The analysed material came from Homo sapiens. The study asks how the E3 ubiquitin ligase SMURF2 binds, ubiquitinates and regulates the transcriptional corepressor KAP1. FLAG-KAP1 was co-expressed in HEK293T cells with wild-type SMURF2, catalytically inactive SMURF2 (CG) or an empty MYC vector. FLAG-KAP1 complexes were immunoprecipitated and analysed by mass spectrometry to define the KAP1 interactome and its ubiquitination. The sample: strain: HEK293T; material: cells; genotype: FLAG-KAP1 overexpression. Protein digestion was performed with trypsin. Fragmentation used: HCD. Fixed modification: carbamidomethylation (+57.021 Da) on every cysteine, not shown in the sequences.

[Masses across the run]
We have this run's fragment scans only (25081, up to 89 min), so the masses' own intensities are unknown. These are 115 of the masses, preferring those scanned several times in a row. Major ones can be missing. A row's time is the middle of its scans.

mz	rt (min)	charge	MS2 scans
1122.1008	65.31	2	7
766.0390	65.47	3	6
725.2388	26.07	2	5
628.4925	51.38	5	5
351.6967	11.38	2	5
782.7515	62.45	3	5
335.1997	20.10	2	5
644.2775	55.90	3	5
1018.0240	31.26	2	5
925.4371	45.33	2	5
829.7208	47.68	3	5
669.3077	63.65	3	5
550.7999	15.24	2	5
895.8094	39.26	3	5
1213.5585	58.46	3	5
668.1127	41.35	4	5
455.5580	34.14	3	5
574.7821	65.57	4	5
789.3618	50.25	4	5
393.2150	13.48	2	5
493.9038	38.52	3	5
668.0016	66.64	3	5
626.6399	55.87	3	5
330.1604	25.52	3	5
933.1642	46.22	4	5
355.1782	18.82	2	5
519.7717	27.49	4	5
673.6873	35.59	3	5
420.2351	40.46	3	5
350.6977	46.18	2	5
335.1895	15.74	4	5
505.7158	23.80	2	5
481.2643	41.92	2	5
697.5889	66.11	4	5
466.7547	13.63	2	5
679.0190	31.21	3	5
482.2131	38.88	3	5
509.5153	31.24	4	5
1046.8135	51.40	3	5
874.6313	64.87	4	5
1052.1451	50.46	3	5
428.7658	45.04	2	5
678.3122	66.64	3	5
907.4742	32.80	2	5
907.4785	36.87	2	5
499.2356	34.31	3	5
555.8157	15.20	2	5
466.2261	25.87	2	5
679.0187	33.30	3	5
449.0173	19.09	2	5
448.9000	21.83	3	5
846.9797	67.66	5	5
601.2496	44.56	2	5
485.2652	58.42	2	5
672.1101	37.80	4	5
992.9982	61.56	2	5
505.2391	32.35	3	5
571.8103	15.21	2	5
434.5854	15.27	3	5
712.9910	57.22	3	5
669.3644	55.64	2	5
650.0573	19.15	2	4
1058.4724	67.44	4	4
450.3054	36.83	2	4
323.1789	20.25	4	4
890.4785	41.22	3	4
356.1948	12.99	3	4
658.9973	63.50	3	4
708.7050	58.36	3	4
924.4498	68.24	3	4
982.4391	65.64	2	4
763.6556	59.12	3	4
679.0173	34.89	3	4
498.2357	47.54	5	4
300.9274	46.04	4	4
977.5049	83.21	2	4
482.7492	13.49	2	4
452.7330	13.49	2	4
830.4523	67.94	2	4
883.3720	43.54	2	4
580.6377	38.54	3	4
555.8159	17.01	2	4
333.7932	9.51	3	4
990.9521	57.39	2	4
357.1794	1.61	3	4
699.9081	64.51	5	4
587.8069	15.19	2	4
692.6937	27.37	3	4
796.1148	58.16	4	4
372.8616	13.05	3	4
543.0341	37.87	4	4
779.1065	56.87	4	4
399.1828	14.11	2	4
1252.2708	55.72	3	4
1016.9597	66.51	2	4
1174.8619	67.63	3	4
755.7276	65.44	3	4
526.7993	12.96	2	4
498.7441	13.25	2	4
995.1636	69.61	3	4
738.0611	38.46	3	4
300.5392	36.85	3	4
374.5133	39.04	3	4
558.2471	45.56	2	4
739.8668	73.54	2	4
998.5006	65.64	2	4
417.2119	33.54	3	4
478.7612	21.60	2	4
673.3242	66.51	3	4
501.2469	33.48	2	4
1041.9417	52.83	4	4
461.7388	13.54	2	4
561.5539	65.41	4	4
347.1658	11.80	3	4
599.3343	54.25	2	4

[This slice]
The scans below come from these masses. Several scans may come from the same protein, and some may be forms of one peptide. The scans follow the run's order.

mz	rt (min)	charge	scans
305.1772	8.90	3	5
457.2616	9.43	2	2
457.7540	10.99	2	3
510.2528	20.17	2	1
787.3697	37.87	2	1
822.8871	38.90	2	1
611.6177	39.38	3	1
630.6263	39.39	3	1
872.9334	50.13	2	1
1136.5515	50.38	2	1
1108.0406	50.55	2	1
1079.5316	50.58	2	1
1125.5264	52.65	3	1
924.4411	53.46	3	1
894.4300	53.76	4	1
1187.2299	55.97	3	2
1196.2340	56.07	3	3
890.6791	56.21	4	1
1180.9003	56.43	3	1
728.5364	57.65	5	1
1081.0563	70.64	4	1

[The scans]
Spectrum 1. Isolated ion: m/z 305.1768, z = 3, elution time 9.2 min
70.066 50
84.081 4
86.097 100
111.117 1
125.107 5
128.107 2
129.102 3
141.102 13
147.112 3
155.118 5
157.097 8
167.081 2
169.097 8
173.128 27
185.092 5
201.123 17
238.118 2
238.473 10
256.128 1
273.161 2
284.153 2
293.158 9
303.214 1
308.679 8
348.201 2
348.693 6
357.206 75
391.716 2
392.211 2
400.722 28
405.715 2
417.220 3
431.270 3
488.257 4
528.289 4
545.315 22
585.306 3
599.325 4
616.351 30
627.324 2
Assignments: y1 +K = 147.11 | y2 +R = 303.21 | y3 +Q = 431.27 | y4 +N = 545.32 | y4(2+) = 273.16 | y5 +A = 616.35 | y5(2+) = 308.68 | y6(2+) +P = 357.21 | y6(3+) = 238.47 | y7(2+) +S = 400.72 | b2 +LS = 201.12 | y1-H2O = 129.10 | y4-NH3 = 528.29 | y5-NH3 = 599.33 | y6-NH3(2+) = 348.69 | y7-H2O(2+) = 391.72 | y7-NH3(2+) = 392.21 | a2 = 173.13 | internal-PA-CO = 141.10 | internal-SP-CO = 157.10 | internal-SP-H2O = 167.08 | internal-PA = 169.10 | internal-SP = 185.09 | internal-SPA-H2O = 238.12 | internal-SPA = 256.13 | P immonium = 70.07 | K-NH3 immonium = 84.08 | L/I immonium = 86.10
Best hit: LSPANQRK - very likely, 90%

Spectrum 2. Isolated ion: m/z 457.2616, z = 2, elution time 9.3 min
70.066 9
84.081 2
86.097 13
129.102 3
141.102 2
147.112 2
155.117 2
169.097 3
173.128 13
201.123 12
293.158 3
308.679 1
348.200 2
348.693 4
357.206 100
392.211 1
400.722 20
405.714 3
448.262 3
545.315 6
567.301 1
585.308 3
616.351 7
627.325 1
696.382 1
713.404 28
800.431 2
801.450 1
Same neutral mass as scan 1, in a different charge state and at about the same time. Shared peaks include scan 1's b2, y1, y4, y5, y5(2+), y6(2+) and y7(2+).
Assignments: y1 +K = 147.11 | y4 +NQR = 545.32 | y5 +A = 616.35 | y5(2+) = 308.68 | y6 +P = 713.40 | y6(2+) = 357.21 | y7 +S = 800.43 | y7(2+) = 400.72 | b2 +LS = 201.12 | y1-H2O = 129.10 | y6-NH3 = 696.38 | y6-NH3(2+) = 348.69 | y7-NH3(2+) = 392.21 | a2 = 173.13 | precursor-H2O(2+) = 448.26 | internal-PA-CO = 141.10 | internal-PA = 169.10 | internal-PANQR = 567.30 | P immonium = 70.07 | K-NH3 immonium = 84.08 | L/I immonium = 86.10
Best hit: LSPANQRK - very likely, 90%

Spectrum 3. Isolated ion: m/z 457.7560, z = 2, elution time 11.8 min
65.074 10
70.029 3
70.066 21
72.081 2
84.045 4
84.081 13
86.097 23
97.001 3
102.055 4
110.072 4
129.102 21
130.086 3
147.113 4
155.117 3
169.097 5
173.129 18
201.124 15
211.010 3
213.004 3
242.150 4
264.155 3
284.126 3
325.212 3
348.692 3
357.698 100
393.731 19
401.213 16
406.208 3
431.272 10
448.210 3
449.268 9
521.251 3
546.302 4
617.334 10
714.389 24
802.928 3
Against scan 2, this peptide measures about 0.99 Da heavier. Recurring here: scan 2's b2 and y1. Moved by the same mass, divided by the ion's charge: that scan's y4 to 546.30, y5 to 617.33, y6 to 714.39, y6(2+) to 357.70, y7(2+) to 401.21.
Assignments: y1 +K = 147.11 | y3 +QR = 431.27 | y4 +N[Deamidated] = 546.30 | y5 +A = 617.33 | y6 +P = 714.39 | y6(2+) = 357.70 | y7(2+) +S = 401.21 | b2 +LS = 201.12 | y1-H2O = 129.10 | y1-NH3 = 130.09 | a2 = 173.13 | internal-PA = 169.10 | internal-PAN[Deamidated] = 284.13 | P immonium = 70.07 | Q-NH3 immonium = 84.05 | K-NH3 immonium = 84.08 | L/I immonium = 86.10
Best hit: LSPAN[Deamidated]QRK - near certain, 98%

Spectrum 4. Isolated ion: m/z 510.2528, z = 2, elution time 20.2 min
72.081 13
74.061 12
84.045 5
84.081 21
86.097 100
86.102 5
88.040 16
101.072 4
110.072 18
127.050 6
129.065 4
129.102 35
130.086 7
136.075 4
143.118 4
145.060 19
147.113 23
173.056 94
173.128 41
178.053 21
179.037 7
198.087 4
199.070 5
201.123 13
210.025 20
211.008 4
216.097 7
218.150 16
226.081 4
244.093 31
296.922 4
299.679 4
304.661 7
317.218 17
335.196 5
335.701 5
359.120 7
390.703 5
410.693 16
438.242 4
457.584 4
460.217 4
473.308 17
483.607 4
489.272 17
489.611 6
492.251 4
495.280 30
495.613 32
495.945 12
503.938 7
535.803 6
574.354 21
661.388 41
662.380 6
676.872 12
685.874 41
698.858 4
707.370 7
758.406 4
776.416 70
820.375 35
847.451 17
Assignments: y1 +K = 147.11 | y2 +A = 218.15 | y3 +V = 317.22 | y5 +GV = 473.31 | y6 +T = 574.35 | y7 +S = 661.39 | y8 +D = 776.42 | y9 +A = 847.45 | b2 +DG = 173.06 | b3 +A = 244.09 | b4 +D = 359.12 | y1-H2O = 129.10 | y1-NH3 = 130.09 | y2-NH3 = 201.12 | y8-H2O = 758.41 | b3-H2O = 226.08 | a1 = 88.04 | a2 = 145.06 | a3 = 216.10 | internal-GA-CO = 101.07 | internal-GA = 129.07 | V immonium = 72.08 | T immonium = 74.06 | K-NH3 immonium = 84.08
Best hit: DGADSTGVVAK - near certain, 99%

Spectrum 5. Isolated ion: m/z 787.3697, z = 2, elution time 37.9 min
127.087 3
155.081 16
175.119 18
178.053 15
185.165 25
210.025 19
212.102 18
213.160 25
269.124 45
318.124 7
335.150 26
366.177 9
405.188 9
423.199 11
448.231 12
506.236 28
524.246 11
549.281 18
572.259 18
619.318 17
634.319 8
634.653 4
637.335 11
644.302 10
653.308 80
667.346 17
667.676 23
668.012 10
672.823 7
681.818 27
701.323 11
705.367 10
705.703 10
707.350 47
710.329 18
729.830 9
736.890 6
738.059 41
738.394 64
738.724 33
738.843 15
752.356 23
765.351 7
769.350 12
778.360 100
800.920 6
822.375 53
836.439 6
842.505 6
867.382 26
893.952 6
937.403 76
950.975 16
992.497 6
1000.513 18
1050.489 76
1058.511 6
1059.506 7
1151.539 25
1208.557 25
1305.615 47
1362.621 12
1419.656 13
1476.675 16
Assignments: y1 +R = 175.12 | y2 +C = 335.15 | y3 +I = 448.23 | y4 +T = 549.28 | y6 +SA = 707.35 | y7 +D = 822.38 | y8 +D = 937.40 | y9 +L = 1050.49 | y10 +T = 1151.54 | y11 +G = 1208.56 | y12 +P = 1305.62 | y12(2+) = 653.31 | y13 +G = 1362.62 | y13(2+) = 681.82 | y14 +G = 1419.66 | y14(2+) = 710.33 | y15 +G = 1476.68 | y15(2+) = 738.84 | b2 +PG = 155.08 | b3 +G = 212.10 | b4 +G = 269.12 | b5 +P = 366.18 | b6 +G = 423.20 | b7 +T = 524.25 | b8 +L = 637.34 | b9 +D = 752.36 | b10 +D = 867.38 | y2-NH3 = 318.12 | y12-H2O(2+) = 644.30 | y14-H2O(2+) = 701.32 | y15-H2O(2+) = 729.83 | b6-H2O = 405.19 | b7-H2O = 506.24 | b8-H2O = 619.32 | a2 = 127.09 | precursor-H2O(2+) = 778.36
Best hit: PGGGPGTLDDSATICR - near certain, 99%

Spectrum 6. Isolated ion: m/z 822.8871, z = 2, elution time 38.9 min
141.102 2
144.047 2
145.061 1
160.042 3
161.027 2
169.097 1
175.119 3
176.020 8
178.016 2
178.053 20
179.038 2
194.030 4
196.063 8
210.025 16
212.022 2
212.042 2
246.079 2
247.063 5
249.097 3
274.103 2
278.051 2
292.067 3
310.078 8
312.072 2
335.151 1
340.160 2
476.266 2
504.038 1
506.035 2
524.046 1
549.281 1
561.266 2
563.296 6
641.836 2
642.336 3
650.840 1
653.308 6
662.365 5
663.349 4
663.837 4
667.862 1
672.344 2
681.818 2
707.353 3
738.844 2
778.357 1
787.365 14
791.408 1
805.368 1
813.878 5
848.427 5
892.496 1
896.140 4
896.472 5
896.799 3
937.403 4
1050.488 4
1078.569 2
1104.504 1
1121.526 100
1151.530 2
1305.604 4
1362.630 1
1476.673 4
Against scan 5, the neutral mass is about 71.03 Da heavier. Shared peaks include that scan's y9, y10, y12, y12(2+), y13, y13(2+), y15 and y15(2+). Moved by the same mass: that scan's b4 to 340.16 (b5 here).
Assignments: y1 +R = 175.12 | y2 +C = 335.15 | y4 +TI = 549.28 | y6 +SA = 707.35 | y8 +DD = 937.40 | y9 +L = 1050.49 | y10 +T = 1151.53 | y12 +PG = 1305.60 | y12(2+) = 653.31 | y13 +G = 1362.63 | y13(2+) = 681.82 | y15 +GG = 1476.67 | y15(2+) = 738.84 | y16(2+) +P = 787.37 | b2 +AP = 169.10 | b5 +GGG = 340.16 | y16-H2O(2+) = 778.36 | a2 = 141.10 | precursor-H2O(2+) = 813.88 | internal-DSA = 274.10
Best hit: APGGGPGTLDDSATICR - near certain, 99%

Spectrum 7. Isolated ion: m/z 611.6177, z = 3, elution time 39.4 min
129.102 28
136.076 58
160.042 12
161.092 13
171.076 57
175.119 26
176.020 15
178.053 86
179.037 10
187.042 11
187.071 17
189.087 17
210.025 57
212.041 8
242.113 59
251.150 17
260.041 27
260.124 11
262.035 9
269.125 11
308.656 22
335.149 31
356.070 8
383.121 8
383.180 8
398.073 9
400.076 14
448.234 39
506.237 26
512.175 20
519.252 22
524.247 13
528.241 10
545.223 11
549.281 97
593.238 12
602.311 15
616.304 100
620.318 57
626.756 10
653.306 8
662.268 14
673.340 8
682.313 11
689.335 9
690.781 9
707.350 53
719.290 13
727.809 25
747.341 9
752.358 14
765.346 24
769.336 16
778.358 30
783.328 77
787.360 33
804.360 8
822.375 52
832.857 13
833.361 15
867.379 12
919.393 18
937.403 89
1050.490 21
Against scan 6, this peptide measures about 188.07 Da heavier. Recurring here: that scan's y1, y2, y4, y6, y8, y9, y12(2+) and y16(2+). Moved by the same mass: scan 6's b5 to 528.24 (b7 here).
Assignments: y1 +R = 175.12 | y2 +C = 335.15 | y3 +I = 448.23 | y4 +T = 549.28 | y5 +A = 620.32 | y6 +S = 707.35 | y7 +D = 822.38 | y8 +D = 937.40 | y9 +L = 1050.49 | y12(2+) +PGT = 653.31 | y16(2+) = 787.36 | b2 +TS = 189.09 | b3 +A = 260.12 | b7 = 528.24 | b9 +PG = 682.31 | y5-H2O = 602.31 | y6-H2O = 689.34 | y7-H2O = 804.36 | y8-H2O = 919.39 | y16-H2O(2+) = 778.36 | b2-H2O = 171.08 | b3-H2O = 242.11 | b10-H2O = 765.35 | a2 = 161.09 | internal-PGGG = 269.13
Best hit: TSAPGGGPGTLDDSATICR - near certain, 99%

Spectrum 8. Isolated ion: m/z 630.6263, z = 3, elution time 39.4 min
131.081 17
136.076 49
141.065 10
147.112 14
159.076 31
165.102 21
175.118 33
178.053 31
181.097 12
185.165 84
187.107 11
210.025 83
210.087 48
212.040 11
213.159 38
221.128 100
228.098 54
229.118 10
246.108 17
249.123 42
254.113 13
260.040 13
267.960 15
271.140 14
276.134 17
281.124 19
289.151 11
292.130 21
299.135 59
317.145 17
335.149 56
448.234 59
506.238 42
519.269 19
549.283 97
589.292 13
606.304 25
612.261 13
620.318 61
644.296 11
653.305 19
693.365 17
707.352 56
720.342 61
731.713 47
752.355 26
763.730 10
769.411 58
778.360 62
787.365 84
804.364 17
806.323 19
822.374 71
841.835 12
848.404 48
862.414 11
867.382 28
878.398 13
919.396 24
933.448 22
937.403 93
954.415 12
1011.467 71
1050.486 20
Against scan 7, the neutral mass is about 57.03 Da heavier. The peaks in common include scan 7's y4, y5, y6, y7, y8, y9, y12(2+) and y16(2+). Moved by the same mass: that scan's b2 to 246.11 (b3 here), b3 to 317.15 (b4 here).
Assignments: y1 +R = 175.12 | y2 +C = 335.15 | y3 +I = 448.23 | y4 +T = 549.28 | y5 +A = 620.32 | y6 +S = 707.35 | y7 +D = 822.37 | y8 +D = 937.40 | y9 +L = 1050.49 | y12(2+) +PGT = 653.31 | y16(2+) = 787.37 | b2 +GT = 159.08 | b3 +S = 246.11 | b4 +A = 317.15 | y7-H2O = 804.36 | y8-H2O = 919.40 | y12-H2O(2+) = 644.30 | y16-H2O(2+) = 778.36 | b2-H2O = 141.07 | b3-H2O = 228.10 | b4-H2O = 299.14 | a2 = 131.08 | a4 = 289.15 | internal-LD = 229.12
Best hit: GTSAPGGGPGTLDDSATICR - near certain, 99%

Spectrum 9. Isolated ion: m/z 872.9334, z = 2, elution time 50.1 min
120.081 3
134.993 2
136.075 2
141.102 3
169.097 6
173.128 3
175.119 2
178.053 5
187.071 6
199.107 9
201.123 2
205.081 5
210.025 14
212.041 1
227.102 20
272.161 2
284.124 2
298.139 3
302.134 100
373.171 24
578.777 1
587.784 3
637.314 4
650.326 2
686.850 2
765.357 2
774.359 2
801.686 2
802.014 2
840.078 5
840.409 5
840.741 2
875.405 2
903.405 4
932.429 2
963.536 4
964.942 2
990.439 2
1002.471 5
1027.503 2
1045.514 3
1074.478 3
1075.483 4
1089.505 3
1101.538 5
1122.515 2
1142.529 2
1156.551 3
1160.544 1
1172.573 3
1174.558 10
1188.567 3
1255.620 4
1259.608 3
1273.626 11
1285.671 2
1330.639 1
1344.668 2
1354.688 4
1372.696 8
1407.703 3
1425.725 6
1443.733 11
Assignments: y2 +EG = 205.08 | y3 +P = 302.13 | y4 +A = 373.17 | b3 +LAS = 272.16 | b10 = 875.41 | b11 +G = 932.43 | b12 +L = 1045.51 | b13 +E = 1174.56 | b14 +V = 1273.63 | b15 +V = 1372.70 | b16 +A = 1443.73 | y2-H2O = 187.07 | y3-H2O = 284.12 | b12-H2O = 1027.50 | b13-H2O = 1156.55 | b14-H2O = 1255.62 | b15-H2O = 1354.69 | b16-H2O = 1425.73 | internal-AP-CO = 141.10 | internal-AP = 169.10 | internal-PE-CO = 199.11 | internal-PE = 227.10 | internal-APE = 298.14
Best hit: LASPSGSTSSGLEVVAPEG - near certain, 99%

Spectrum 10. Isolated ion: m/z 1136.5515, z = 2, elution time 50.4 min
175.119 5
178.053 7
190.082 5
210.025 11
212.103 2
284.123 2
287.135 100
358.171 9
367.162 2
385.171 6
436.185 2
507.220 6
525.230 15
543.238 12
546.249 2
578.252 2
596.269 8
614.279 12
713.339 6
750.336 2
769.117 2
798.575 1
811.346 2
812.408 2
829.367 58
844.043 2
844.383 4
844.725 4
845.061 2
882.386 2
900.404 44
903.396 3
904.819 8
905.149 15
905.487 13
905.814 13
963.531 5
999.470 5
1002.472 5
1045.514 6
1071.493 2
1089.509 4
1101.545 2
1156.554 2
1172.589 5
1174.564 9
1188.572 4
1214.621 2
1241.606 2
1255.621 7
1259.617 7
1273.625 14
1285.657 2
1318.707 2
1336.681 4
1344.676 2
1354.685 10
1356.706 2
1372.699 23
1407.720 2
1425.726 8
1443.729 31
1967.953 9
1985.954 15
Against scan 9, the neutral mass is about 527.24 Da heavier. Shared peaks include that scan's b12, b13, b14, b15 and b16. Shifted by that mass: that scan's y3 to 829.37 (y10 here), y4 to 900.40 (y11 here).
Assignments: y3 +GGG = 190.08 | y4 +P = 287.14 | y5 +A = 358.17 | y7 +TS = 546.25 | y10 +PEG = 829.37 | y11 +A = 900.40 | y12 +V = 999.47 | b12 = 1045.51 | b13 +E = 1174.56 | b14 +V = 1273.63 | b15 +V = 1372.70 | b16 +A = 1443.73 | b22 = 1985.95 | y11-H2O = 882.39 | b13-H2O = 1156.55 | b14-H2O = 1255.62 | b15-H2O = 1354.69 | b16-H2O = 1425.73 | b22-H2O = 1967.95 | internal-PGG = 212.10 | internal-PEG = 284.12 | internal-PEGT = 385.17 | internal-PEGTSA = 543.24
Best hit: LASPSGSTSSGLEVVAPEGTSAPGGG - very likely, 90%

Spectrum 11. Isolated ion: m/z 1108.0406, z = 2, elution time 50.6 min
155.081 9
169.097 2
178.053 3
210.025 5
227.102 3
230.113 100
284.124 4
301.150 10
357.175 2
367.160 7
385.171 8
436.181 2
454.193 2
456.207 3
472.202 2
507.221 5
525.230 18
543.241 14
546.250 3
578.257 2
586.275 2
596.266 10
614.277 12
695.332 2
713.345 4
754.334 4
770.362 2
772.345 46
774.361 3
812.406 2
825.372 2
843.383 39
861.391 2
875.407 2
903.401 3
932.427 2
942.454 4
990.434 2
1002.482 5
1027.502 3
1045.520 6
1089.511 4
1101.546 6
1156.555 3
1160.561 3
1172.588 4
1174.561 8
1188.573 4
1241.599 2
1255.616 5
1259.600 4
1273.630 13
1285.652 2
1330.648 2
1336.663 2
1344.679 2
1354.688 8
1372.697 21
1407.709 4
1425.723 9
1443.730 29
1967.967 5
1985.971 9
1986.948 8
Against scan 10, this peptide measures about 57.02 Da lighter. The peaks in common include that scan's b12, b13, b14, b15, b16 and b22. Shifted by that mass: scan 10's y4 to 230.11 (y3 here), y5 to 301.15 (y4 here), y10 to 772.35 (y9 here), y11 to 843.38 (y10 here), y12 to 942.45 (y11 here).
Assignments: y3 +PGG = 230.11 | y4 +A = 301.15 | y7 +GTS = 546.25 | y9 +PE = 772.35 | y10 +A = 843.38 | y11 +V = 942.45 | b10 = 875.41 | b11 +G = 932.43 | b12 +L = 1045.52 | b13 +E = 1174.56 | b14 +V = 1273.63 | b15 +V = 1372.70 | b16 +A = 1443.73 | b22 = 1985.97 | y9-H2O = 754.33 | y10-H2O = 825.37 | b9-H2O = 770.36 | b12-H2O = 1027.50 | b13-H2O = 1156.56 | b14-H2O = 1255.62 | b15-H2O = 1354.69 | b16-H2O = 1425.72 | b22-H2O = 1967.97 | internal-PG = 155.08 | internal-AP = 169.10 | internal-PE = 227.10 | internal-PEG = 284.12 | internal-TSAP = 357.18 | internal-PEGT = 385.17 | internal-PEGTS = 472.20 | internal-PEGTSA = 543.24
Best hit: LASPSGSTSSGLEVVAPEGTSAPGG - very likely, 90%

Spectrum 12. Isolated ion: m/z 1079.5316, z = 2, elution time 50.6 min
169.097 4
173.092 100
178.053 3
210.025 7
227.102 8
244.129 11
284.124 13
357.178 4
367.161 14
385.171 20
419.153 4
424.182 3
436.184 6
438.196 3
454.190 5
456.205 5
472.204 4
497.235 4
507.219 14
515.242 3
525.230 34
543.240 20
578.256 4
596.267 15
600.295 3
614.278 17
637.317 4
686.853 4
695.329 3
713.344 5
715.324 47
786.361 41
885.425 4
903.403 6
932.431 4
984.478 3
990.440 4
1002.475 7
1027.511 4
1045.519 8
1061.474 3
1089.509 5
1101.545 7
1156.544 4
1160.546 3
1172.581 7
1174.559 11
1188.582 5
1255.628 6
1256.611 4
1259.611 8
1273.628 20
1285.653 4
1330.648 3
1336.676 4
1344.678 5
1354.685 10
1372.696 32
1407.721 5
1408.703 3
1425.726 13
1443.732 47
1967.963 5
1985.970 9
Against scan 11, this peptide measures about 57.02 Da lighter. The peaks in common include that scan's b11, b12, b13, b14, b15, b16 and b22. Moved by the same mass: that scan's y3 to 173.09 (y2 here), y4 to 244.13 (y3 here), y9 to 715.32 (y8 here), y10 to 786.36 (y9 here), y11 to 885.43 (y10 here).
Assignments: y2 +PG = 173.09 | y3 +A = 244.13 | y8 = 715.32 | y9 +A = 786.36 | y10 +V = 885.43 | b7 = 600.30 | b11 = 932.43 | b12 +L = 1045.52 | b13 +E = 1174.56 | b14 +V = 1273.63 | b15 +V = 1372.70 | b16 +A = 1443.73 | b22 = 1985.97 | b12-H2O = 1027.51 | b13-H2O = 1156.54 | b15-H2O = 1354.69 | b16-H2O = 1425.73 | b22-H2O = 1967.96 | internal-AP = 169.10 | internal-PE = 227.10 | internal-PEG = 284.12 | internal-TSAP = 357.18 | internal-PEGT = 385.17 | internal-PEGTS = 472.20 | internal-PEGTSA = 543.24
Best hit: LASPSGSTSSGLEVVAPEGTSAPG - very likely, 90%

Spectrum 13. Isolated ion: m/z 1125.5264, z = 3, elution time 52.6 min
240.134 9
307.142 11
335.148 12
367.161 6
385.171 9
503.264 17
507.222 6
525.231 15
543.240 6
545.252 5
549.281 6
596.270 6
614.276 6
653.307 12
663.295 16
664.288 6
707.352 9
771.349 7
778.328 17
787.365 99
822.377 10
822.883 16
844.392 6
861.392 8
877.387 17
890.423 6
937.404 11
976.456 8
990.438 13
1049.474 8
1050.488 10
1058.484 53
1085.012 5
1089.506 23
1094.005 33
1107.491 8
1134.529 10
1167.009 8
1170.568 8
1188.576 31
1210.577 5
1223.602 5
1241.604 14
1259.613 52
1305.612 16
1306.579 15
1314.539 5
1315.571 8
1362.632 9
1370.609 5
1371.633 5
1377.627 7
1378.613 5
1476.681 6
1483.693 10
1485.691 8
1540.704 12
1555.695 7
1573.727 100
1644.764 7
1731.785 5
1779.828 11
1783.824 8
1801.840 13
Relative to scan 8, the neutral mass is about 1484.70 Da heavier. Shared peaks include that scan's y2, y4, y6, y7, y8, y9, y12(2+) and y16(2+). Shifted by that mass: that scan's b4 to 1801.84 (b20 here).
Assignments: y2 +CR = 335.15 | y4 +TI = 549.28 | y6 +SA = 707.35 | y7 +D = 822.38 | y8 +D = 937.40 | y9 +L = 1050.49 | y12 +PGT = 1305.61 | y12(2+) = 653.31 | y13 +G = 1362.63 | y15 +GG = 1476.68 | y16 +P = 1573.73 | y16(2+) = 787.37 | y17 +A = 1644.76 | y17(2+) = 822.88 | y18 +S = 1731.79 | y22(2+) = 1058.48 | y23(2+) +A = 1094.01 | b10 = 861.39 | b11 +E = 990.44 | b12 +V = 1089.51 | b13 +V = 1188.58 | b14 +A = 1259.61 | b16 +PE = 1485.69 | b20 = 1801.84 | y11-NH3(2+) = 596.27 | y22-H2O(2+) = 1049.47 | b13-H2O = 1170.57 | b14-H2O = 1241.60 | b20-H2O = 1783.82 | internal-PEGT = 385.17 | internal-PEGTSA = 543.24
Best hit: SPSGSTSSGLEVVAPEGTSAPGGGPGTLDDSATICR - near certain, 99%

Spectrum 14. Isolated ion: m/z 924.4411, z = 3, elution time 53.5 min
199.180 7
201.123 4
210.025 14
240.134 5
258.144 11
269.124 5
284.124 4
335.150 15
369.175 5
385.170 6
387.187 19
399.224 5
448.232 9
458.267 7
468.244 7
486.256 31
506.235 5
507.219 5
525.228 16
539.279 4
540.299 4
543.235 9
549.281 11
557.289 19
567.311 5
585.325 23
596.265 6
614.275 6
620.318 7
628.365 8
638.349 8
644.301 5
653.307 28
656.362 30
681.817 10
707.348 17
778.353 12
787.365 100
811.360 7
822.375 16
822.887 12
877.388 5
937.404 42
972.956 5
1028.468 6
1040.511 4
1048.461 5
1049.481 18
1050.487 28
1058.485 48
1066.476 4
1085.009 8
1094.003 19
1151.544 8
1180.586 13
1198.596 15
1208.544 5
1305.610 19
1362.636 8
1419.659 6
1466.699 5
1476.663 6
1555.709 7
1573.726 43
Against scan 13, this peptide measures about 603.26 Da lighter. Shared peaks include that scan's y12(2+), y13, y15, y16, y16(2+), y17(2+), y22(2+) and y23(2+). Shifted by that mass: scan 13's b10 to 258.14 (b3 here), b11 to 387.19 (b4 here), b12 to 486.26 (b5 here), b13 to 585.33 (b6 here), b14 to 656.36 (b7 here).
Assignments: y2 +CR = 335.15 | y3 +I = 448.23 | y4 +T = 549.28 | y5 +A = 620.32 | y6 +S = 707.35 | y7 +D = 822.38 | y8 +D = 937.40 | y9 +L = 1050.49 | y10 +T = 1151.54 | y11 +G = 1208.54 | y12 +P = 1305.61 | y12(2+) = 653.31 | y13 +G = 1362.64 | y13(2+) = 681.82 | y14 +G = 1419.66 | y15 +G = 1476.66 | y16 +P = 1573.73 | y16(2+) = 787.37 | y17(2+) +A = 822.89 | y22(2+) = 1058.49 | y23(2+) +A = 1094.00 | b3 +SGL = 258.14 | b4 +E = 387.19 | b5 +V = 486.26 | b6 +V = 585.33 | b7 +A = 656.36 | b11 = 1040.51 | b13 +SA = 1198.60 | b17 = 1466.70 | y11-NH3(2+) = 596.27 | y12-H2O(2+) = 644.30 | y16-H2O = 1555.71 | y16-H2O(2+) = 778.35 | y22-H2O(2+) = 1049.48 | y23-H2O(2+) = 1085.01 | b3-H2O = 240.13 | b4-H2O = 369.18 | b5-H2O = 468.24 | b6-H2O = 567.31 | b7-H2O = 638.35 | b13-H2O = 1180.59 | a7 = 628.37 | internal-PGGG = 269.12 | internal-PEG = 284.12 | internal-PEGT = 385.17 | internal-GLEV = 399.22
Best hit: SGLEVVAPEGTSAPGGGPGTLDDSATICR - near certain, 99%

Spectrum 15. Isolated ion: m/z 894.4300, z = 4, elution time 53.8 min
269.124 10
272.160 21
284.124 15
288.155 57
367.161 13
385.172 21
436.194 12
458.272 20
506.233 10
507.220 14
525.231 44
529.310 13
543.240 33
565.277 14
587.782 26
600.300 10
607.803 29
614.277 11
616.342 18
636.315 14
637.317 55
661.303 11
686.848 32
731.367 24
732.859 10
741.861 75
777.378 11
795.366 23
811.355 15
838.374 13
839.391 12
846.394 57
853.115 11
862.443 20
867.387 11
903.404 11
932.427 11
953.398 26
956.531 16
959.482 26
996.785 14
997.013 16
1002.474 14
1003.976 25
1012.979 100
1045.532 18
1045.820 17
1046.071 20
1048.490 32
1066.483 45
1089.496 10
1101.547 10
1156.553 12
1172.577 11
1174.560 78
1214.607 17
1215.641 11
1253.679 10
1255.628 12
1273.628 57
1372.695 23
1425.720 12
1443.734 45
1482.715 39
Assignments: nothing assigned
Best hit: unidentified

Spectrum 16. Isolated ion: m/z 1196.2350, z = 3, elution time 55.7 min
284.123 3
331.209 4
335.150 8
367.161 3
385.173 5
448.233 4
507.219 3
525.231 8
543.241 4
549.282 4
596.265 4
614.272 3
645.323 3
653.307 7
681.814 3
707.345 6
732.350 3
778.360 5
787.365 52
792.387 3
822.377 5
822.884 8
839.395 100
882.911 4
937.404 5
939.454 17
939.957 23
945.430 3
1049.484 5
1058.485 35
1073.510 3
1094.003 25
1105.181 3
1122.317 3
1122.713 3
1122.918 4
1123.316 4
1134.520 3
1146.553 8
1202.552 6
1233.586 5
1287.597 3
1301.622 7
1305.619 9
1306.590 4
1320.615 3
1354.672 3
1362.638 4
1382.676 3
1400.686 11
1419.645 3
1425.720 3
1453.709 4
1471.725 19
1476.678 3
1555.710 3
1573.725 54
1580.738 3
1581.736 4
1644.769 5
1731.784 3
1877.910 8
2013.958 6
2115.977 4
Assignments: y2 +CR = 335.15 | y3 +I = 448.23 | y4 +T = 549.28 | y6 +SA = 707.35 | y7 +D = 822.38 | y8 +D = 937.40 | y12 = 1305.62 | y12(2+) = 653.31 | y13 +G = 1362.64 | y13(2+) = 681.81 | y14 +G = 1419.65 | y15 +G = 1476.68 | y16 +P = 1573.73 | y16(2+) = 787.37 | y17 +A = 1644.77 | y17(2+) = 822.88 | y18 +S = 1731.78 | y20(2+) +GT = 945.43 | y22 +PE = 2115.98 | y22(2+) = 1058.49 | y23(2+) +A = 1094.00 | b12 = 1073.51 | b13 +E = 1202.55 | b14 +V = 1301.62 | b15 +V = 1400.69 | b16 +A = 1471.73 | b22 = 2013.96 | y10-NH3 = 1134.52 | y11-NH3(2+) = 596.27 | y12-H2O = 1287.60 | y16-H2O = 1555.71 | y16-H2O(2+) = 778.36 | y22-H2O(2+) = 1049.48 | b15-H2O = 1382.68 | b16-H2O = 1453.71 | internal-AS[Formyl]P = 284.12 | internal-PEGT = 385.17 | internal-PEGTSA = 543.24
Best hit: LAS[Formyl]PSGSTSSGLEVVAPEGTSAPGGGPGTLDDSATICR - long shot, 15%; LASPS[Formyl]GSTSSGLEVVAPEGTSAPGGGPGTLDDSATICR - long shot, 15%; LASPSGS[Formyl]TSSGLEVVAPEGTSAPGGGPGTLDDSATICR - long shot, 15%; LASPSGSTS[Formyl]SGLEVVAPEGTSAPGGGPGTLDDSATICR - long shot, 15%; another sequence or form - toss-up, 40%

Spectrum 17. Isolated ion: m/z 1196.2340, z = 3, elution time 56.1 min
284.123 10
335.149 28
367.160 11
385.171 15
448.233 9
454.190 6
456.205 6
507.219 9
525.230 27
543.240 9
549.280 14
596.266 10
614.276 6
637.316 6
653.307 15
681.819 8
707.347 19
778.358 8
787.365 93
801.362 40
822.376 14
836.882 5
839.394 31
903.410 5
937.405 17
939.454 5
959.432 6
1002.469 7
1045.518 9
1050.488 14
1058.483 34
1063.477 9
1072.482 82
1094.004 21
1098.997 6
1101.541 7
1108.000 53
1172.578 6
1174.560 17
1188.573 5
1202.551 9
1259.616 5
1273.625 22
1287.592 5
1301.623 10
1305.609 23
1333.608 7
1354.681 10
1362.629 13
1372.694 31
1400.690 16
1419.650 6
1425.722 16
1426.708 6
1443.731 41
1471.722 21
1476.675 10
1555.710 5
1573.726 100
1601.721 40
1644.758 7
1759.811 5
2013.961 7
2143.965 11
Against scan 13, the neutral mass is about 212.12 Da heavier. Recurring here: scan 13's y9, y12, y12(2+), y13, y15, y16, y16(2+) and y17. Moved by the same mass: that scan's b20 to 2013.96 (b22 here).
Assignments: y2 +CR = 335.15 | y3 +I = 448.23 | y4 +T = 549.28 | y6 +SA = 707.35 | y7 +D = 822.38 | y8 +D = 937.41 | y9 +L = 1050.49 | y12 +PGT = 1305.61 | y12(2+) = 653.31 | y13 +G = 1362.63 | y13(2+) = 681.82 | y14 +G = 1419.65 | y15 +G = 1476.68 | y16 +P = 1573.73 | y16(2+) = 787.37 | y17 +A = 1644.76 | y20(2+) +GTS[Formyl] = 959.43 | y22 +PE = 2143.97 | y22(2+) = 1072.48 | y23(2+) +A = 1108.00 | b12 = 1045.52 | b13 +E = 1174.56 | b14 +V = 1273.63 | b15 +V = 1372.69 | b16 +A = 1443.73 | b22 = 2013.96 | y11-NH3(2+) = 596.27 | y12-H2O = 1287.59 | y16-H2O = 1555.71 | y16-H2O(2+) = 778.36 | y22-H2O(2+) = 1063.48 | y23-H2O(2+) = 1099.00 | b15-H2O = 1354.68 | b16-H2O = 1425.72 | internal-PEG = 284.12 | internal-PEGT = 385.17
Best hit: LASPSGSTSSGLEVVAPEGTS[Formyl]APGGGPGTLDDSATICR - likely, 65%; LASPSGSTSSGLEVVAPEGT[Formyl]SAPGGGPGTLDDSATICR - long shot, 25%; another sequence or form - long shot, 10%

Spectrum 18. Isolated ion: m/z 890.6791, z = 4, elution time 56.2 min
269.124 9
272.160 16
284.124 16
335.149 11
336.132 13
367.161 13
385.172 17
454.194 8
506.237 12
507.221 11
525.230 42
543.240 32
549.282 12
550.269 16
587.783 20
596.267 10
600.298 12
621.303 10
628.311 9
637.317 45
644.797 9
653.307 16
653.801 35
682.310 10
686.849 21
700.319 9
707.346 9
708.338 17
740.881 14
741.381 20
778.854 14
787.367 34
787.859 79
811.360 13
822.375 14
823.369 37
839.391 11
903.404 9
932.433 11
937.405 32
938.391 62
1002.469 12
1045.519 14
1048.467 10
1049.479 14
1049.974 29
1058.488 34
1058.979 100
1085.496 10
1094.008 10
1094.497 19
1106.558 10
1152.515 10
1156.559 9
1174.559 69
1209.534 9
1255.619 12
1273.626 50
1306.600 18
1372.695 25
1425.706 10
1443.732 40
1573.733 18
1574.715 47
Assignments: nothing assigned
Best hit: no confident match

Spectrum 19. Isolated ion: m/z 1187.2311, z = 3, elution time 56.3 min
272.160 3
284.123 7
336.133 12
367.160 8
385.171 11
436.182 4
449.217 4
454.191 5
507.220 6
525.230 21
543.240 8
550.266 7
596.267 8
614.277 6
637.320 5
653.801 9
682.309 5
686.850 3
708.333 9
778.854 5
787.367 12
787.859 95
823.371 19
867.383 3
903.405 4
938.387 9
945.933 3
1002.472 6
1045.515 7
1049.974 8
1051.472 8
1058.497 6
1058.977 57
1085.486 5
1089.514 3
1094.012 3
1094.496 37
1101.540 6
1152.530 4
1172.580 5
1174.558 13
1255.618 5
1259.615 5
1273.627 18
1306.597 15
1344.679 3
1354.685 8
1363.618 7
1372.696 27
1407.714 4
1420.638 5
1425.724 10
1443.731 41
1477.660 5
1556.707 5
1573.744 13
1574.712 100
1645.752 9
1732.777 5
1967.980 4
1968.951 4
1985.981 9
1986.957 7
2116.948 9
Assignments: nothing assigned
Best hit: no reliable match

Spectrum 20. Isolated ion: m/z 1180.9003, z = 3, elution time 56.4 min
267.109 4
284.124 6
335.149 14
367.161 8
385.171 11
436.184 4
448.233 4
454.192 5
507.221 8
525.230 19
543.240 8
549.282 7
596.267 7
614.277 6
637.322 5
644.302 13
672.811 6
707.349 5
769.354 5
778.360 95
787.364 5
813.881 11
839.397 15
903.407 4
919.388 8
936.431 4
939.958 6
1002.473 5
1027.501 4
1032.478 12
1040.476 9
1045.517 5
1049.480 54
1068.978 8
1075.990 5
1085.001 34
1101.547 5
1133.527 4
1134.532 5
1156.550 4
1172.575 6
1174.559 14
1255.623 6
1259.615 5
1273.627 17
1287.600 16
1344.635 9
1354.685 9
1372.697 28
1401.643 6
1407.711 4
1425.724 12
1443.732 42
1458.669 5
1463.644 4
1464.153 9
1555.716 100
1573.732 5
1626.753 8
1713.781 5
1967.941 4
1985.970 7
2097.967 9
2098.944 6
Assignments: y2 +CR = 335.15 | y3 +I = 448.23 | y4 +T = 549.28 | y6 +SA = 707.35 | y8 +D[Dehydrated]D = 919.39 | y9 +L = 1032.48 | y10 +T = 1133.53 | y12 +PG = 1287.60 | y12(2+) = 644.30 | y13(2+) +G = 672.81 | y14 +G = 1401.64 | y15 +G = 1458.67 | y16 +P = 1555.72 | y16(2+) = 778.36 | y17 +A = 1626.75 | y17(2+) = 813.88 | y18 +S = 1713.78 | y20(2+) +GT = 936.43 | y22 +PE = 2097.97 | y22(2+) = 1049.48 | y23(2+) +A = 1085.00 | y24(2+) +V = 1134.53 | b12 = 1045.52 | b13 +E = 1174.56 | b14 +V = 1273.63 | b15 +V = 1372.70 | b16 +A = 1443.73 | b22 = 1985.97 | y16-H2O(2+) = 769.35 | y22-H2O(2+) = 1040.48 | y23-H2O(2+) = 1075.99 | b12-H2O = 1027.50 | b13-H2O = 1156.55 | b14-H2O = 1255.62 | b15-H2O = 1354.69 | b16-H2O = 1425.72 | b22-H2O = 1967.94 | internal-PEG = 284.12 | internal-PEGT = 385.17 | internal-PEGTSA = 543.24
Best hit: LASPSGSTSSGLEVVAPEGTSAPGGGPGTLD[Dehydrated]DSATICR - toss-up, 45%; LASPSGSTSSGLEVVAPEGTSAPGGGPGTLDD[Dehydrated]SATICR - toss-up, 45%

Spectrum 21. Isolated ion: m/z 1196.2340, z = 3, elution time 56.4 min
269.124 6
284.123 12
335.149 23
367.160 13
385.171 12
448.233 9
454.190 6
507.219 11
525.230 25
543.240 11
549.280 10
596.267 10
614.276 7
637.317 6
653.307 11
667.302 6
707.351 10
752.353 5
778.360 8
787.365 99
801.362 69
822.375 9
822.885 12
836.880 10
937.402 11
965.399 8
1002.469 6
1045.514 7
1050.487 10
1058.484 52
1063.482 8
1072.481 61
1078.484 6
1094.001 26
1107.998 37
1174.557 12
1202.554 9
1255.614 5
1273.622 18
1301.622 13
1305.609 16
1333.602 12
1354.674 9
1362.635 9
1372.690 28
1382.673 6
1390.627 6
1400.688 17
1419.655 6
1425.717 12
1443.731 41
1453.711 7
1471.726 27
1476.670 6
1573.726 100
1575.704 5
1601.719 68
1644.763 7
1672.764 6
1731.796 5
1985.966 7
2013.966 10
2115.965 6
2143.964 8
Against scan 13, this peptide measures about 212.12 Da heavier. Recurring here: that scan's y12(2+), y13, y15, y16, y16(2+), y17, y17(2+) and y18. Moved by the same mass: that scan's b20 to 2013.97 (b22 here).
Assignments: y2 +CR = 335.15 | y3 +I = 448.23 | y4 +T = 549.28 | y6 +SA = 707.35 | y7 +D = 822.38 | y8 +D = 937.40 | y9 +L = 1050.49 | y12 +PGT = 1305.61 | y12(2+) = 653.31 | y13 +G = 1362.64 | y14 +G = 1419.66 | y15 +G = 1476.67 | y16 +P = 1573.73 | y16(2+) = 787.37 | y17 +A = 1644.76 | y17(2+) = 822.89 | y18 +S = 1731.80 | y22 = 2143.96 | y22(2+) = 1072.48 | y23(2+) +A = 1108.00 | b12 = 1045.51 | b13 +E = 1174.56 | b14 +V = 1273.62 | b15 +V = 1372.69 | b16 +A = 1443.73 | b22 = 2013.97 | y11-NH3(2+) = 596.27 | y16-H2O(2+) = 778.36 | y22-H2O(2+) = 1063.48 | b14-H2O = 1255.61 | b15-H2O = 1354.67 | b16-H2O = 1425.72 | a22 = 1985.97 | internal-PGGG = 269.12 | internal-PEG = 284.12 | internal-T[Formyl]SAP = 385.17
Best hit: LASPSGSTSSGLEVVAPEGT[Formyl]SAPGGGPGTLDDSATICR - likely, 65%; LASPSGSTSSGLEVVAPEGTS[Formyl]APGGGPGTLDDSATICR - long shot, 10%; another sequence or form - long shot, 25%

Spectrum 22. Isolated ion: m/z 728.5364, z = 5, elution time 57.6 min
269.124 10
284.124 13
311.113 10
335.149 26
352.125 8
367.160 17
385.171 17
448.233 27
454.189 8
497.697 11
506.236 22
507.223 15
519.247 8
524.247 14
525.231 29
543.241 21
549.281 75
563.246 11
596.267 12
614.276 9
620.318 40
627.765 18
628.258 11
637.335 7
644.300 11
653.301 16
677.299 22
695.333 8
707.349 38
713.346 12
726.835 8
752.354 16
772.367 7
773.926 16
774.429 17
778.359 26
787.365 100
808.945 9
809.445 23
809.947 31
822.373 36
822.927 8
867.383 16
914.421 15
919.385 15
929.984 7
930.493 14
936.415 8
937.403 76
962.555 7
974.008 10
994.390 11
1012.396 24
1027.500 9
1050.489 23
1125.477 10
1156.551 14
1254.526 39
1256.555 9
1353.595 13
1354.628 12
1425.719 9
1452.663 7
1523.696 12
Compared with scan 13, the neutral mass is about 264.09 Da heavier. Shared peaks include scan 13's y2, y4, y6, y7, y8, y9, y12(2+) and y16(2+). Shifted by that mass: scan 13's b10 to 1125.48 (b12 here), b11 to 1254.53 (b13 here), b12 to 1353.60 (b14 here), b13 to 1452.66 (b15 here), b14 to 1523.70 (b16 here).
Assignments: y2 +CR = 335.15 | y3 +I = 448.23 | y4 +T = 549.28 | y5 +A = 620.32 | y6 +S = 707.35 | y7 +D = 822.37 | y8 +D = 937.40 | y9 +L = 1050.49 | y12(2+) +PGT = 653.30 | y16(2+) = 787.37 | b3 +LAS[Phospho] = 352.13 | b11 = 1012.40 | b12 +L = 1125.48 | b13 +E = 1254.53 | b14 +V = 1353.60 | b15 +V = 1452.66 | b16 +A = 1523.70 | y8-H2O = 919.39 | y11-NH3(2+) = 596.27 | y12-H2O(2+) = 644.30 | y16-H2O(2+) = 778.36 | b11-H3PO4 = 914.42 | b11-H2O = 994.39 | b12-H3PO4 = 1027.50 | b13-H3PO4 = 1156.55 | b16-H3PO4 = 1425.72 | internal-PGGG = 269.12 | internal-PEG = 284.12 | internal-PEGT = 385.17 | internal-PEGTSA = 543.24
Best hit: LAS[Phospho]PSGSTSSGLEVVAPEGTSAPGGGPGTLDDSATICR - toss-up, 60%; LASPSGS[Phospho]TSSGLEVVAPEGTSAPGGGPGTLDDSATICR - long shot, 5%; LASPS[Phospho]GSTSSGLEVVAPEGTSAPGGGPGTLDDSATICR - long shot, 5%; another sequence or form - long shot, 30%

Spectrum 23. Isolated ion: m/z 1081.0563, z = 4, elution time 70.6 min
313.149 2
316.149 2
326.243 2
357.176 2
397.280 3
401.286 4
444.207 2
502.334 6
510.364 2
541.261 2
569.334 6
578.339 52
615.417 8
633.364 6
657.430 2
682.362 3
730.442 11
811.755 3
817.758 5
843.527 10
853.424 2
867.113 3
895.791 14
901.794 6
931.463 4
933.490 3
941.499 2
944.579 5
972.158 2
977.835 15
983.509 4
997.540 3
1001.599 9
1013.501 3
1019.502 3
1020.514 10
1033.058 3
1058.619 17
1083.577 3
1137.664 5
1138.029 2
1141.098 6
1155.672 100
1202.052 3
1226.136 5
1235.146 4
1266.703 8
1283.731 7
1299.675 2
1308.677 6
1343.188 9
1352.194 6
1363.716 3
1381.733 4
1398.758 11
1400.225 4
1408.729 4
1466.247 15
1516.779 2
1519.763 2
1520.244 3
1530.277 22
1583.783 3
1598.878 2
Assignments: y3 +LIR = 401.29 | y4 +T = 502.33 | y5 +L = 615.42 | y6 +D = 730.44 | y7 +L = 843.53 | y8 +T = 944.58 | y9 +G = 1001.60 | y10 +G = 1058.62 | y11 +P = 1155.67 | y11(2+) = 578.34 | y12 +Q = 1283.73 | y13 +D = 1398.76 | y15 +SL = 1598.88 | b3 +VLL = 326.24 | b4 +A = 397.28 | b5 +L = 510.36 | b6 +F = 657.43 | b9 +CHE = 1083.58 | b26(3+) = 1013.50 | b27(2+) +Q = 1583.78 | y11-H2O = 1137.66 | y11-H2O(2+) = 569.33 | y12-NH3 = 1266.70 | y12-H2O(2+) = 633.36 | y13-NH3 = 1381.73 | internal-PGGT = 313.15 | internal-SLD = 316.15 | internal-LDQ = 357.18 | internal-SLDQ = 444.21 | internal-PGGTLD = 541.26
Best hit: VLLALFCHEPCRPLH[Oxidation]QLATDSTFSLDQPGGTLDLTLIR - long shot, 20%; VLLALFCH[Oxidation]EPCRPLHQLATDSTFSLDQPGGTLDLTLIR - long shot, 5%; VLLALFCHEP[Oxidation]CRPLHQLATDSTFSLDQPGGTLDLTLIR - long shot, 5%; VLLALFCHEPCRP[Oxidation]LHQLATDSTFSLDQPGGTLDLTLIR - long shot, 5%; another sequence or form - likely, 65%

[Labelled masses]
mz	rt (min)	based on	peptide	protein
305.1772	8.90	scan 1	LSPANQRK	TRIM28
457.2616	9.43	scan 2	LSPANQRK	TRIM28
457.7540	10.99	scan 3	LSPAN[Deamidated]QRK	TRIM28
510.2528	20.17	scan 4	DGADSTGVVAK	TRIM28
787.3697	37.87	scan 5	PGGGPGTLDDSATICR	TRIM28
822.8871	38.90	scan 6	APGGGPGTLDDSATICR	TRIM28
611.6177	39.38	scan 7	TSAPGGGPGTLDDSATICR	TRIM28
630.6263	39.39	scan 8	GTSAPGGGPGTLDDSATICR	TRIM28
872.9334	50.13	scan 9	LASPSGSTSSGLEVVAPEG	TRIM28
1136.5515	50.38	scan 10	LASPSGSTSSGLEVVAPEGTSAPGGG	TRIM28
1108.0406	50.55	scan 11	LASPSGSTSSGLEVVAPEGTSAPGG	TRIM28
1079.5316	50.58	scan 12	LASPSGSTSSGLEVVAPEGTSAPG	TRIM28
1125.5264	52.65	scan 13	SPSGSTSSGLEVVAPEGTSAPGGGPGTLDDSATICR	TRIM28
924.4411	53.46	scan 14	SGLEVVAPEGTSAPGGGPGTLDDSATICR	TRIM28
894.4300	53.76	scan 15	unlabelled	-
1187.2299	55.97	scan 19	unlabelled	-
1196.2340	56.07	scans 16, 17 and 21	LASPSGSTSSGLEVVAPEGT[Formyl]SAPGGGPGTLDDSATICR (uncertain)	TRIM28, if the peptide is right
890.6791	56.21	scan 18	unlabelled	-
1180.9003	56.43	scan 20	LASPSGSTSSGLEVVAPEGTSAPGGGPGTLD[Dehydrated]DSATICR (site uncertain)	TRIM28
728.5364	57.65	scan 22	LAS[Phospho]PSGSTSSGLEVVAPEGTSAPGGGPGTLDDSATICR (uncertain)	TRIM28, if the peptide is right
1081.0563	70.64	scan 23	VLLALFCHEPCRPLH[Oxidation]QLATDSTFSLDQPGGTLDLTLIR (only a guess)	TRIM28, if the peptide is right

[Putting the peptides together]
- Scans 1, 2, 3, 4, 5, 6, 7, 8, 9, 10, 11, 12, 13, 14, 17 and 20: 13 peptides of Transcription intermediary factor 1-beta (TRIM28, Q13263). These scans cover residues 592-629 and 685-703 of its 835 residues. Scans 16, 21, 22 and 23 may belong here too.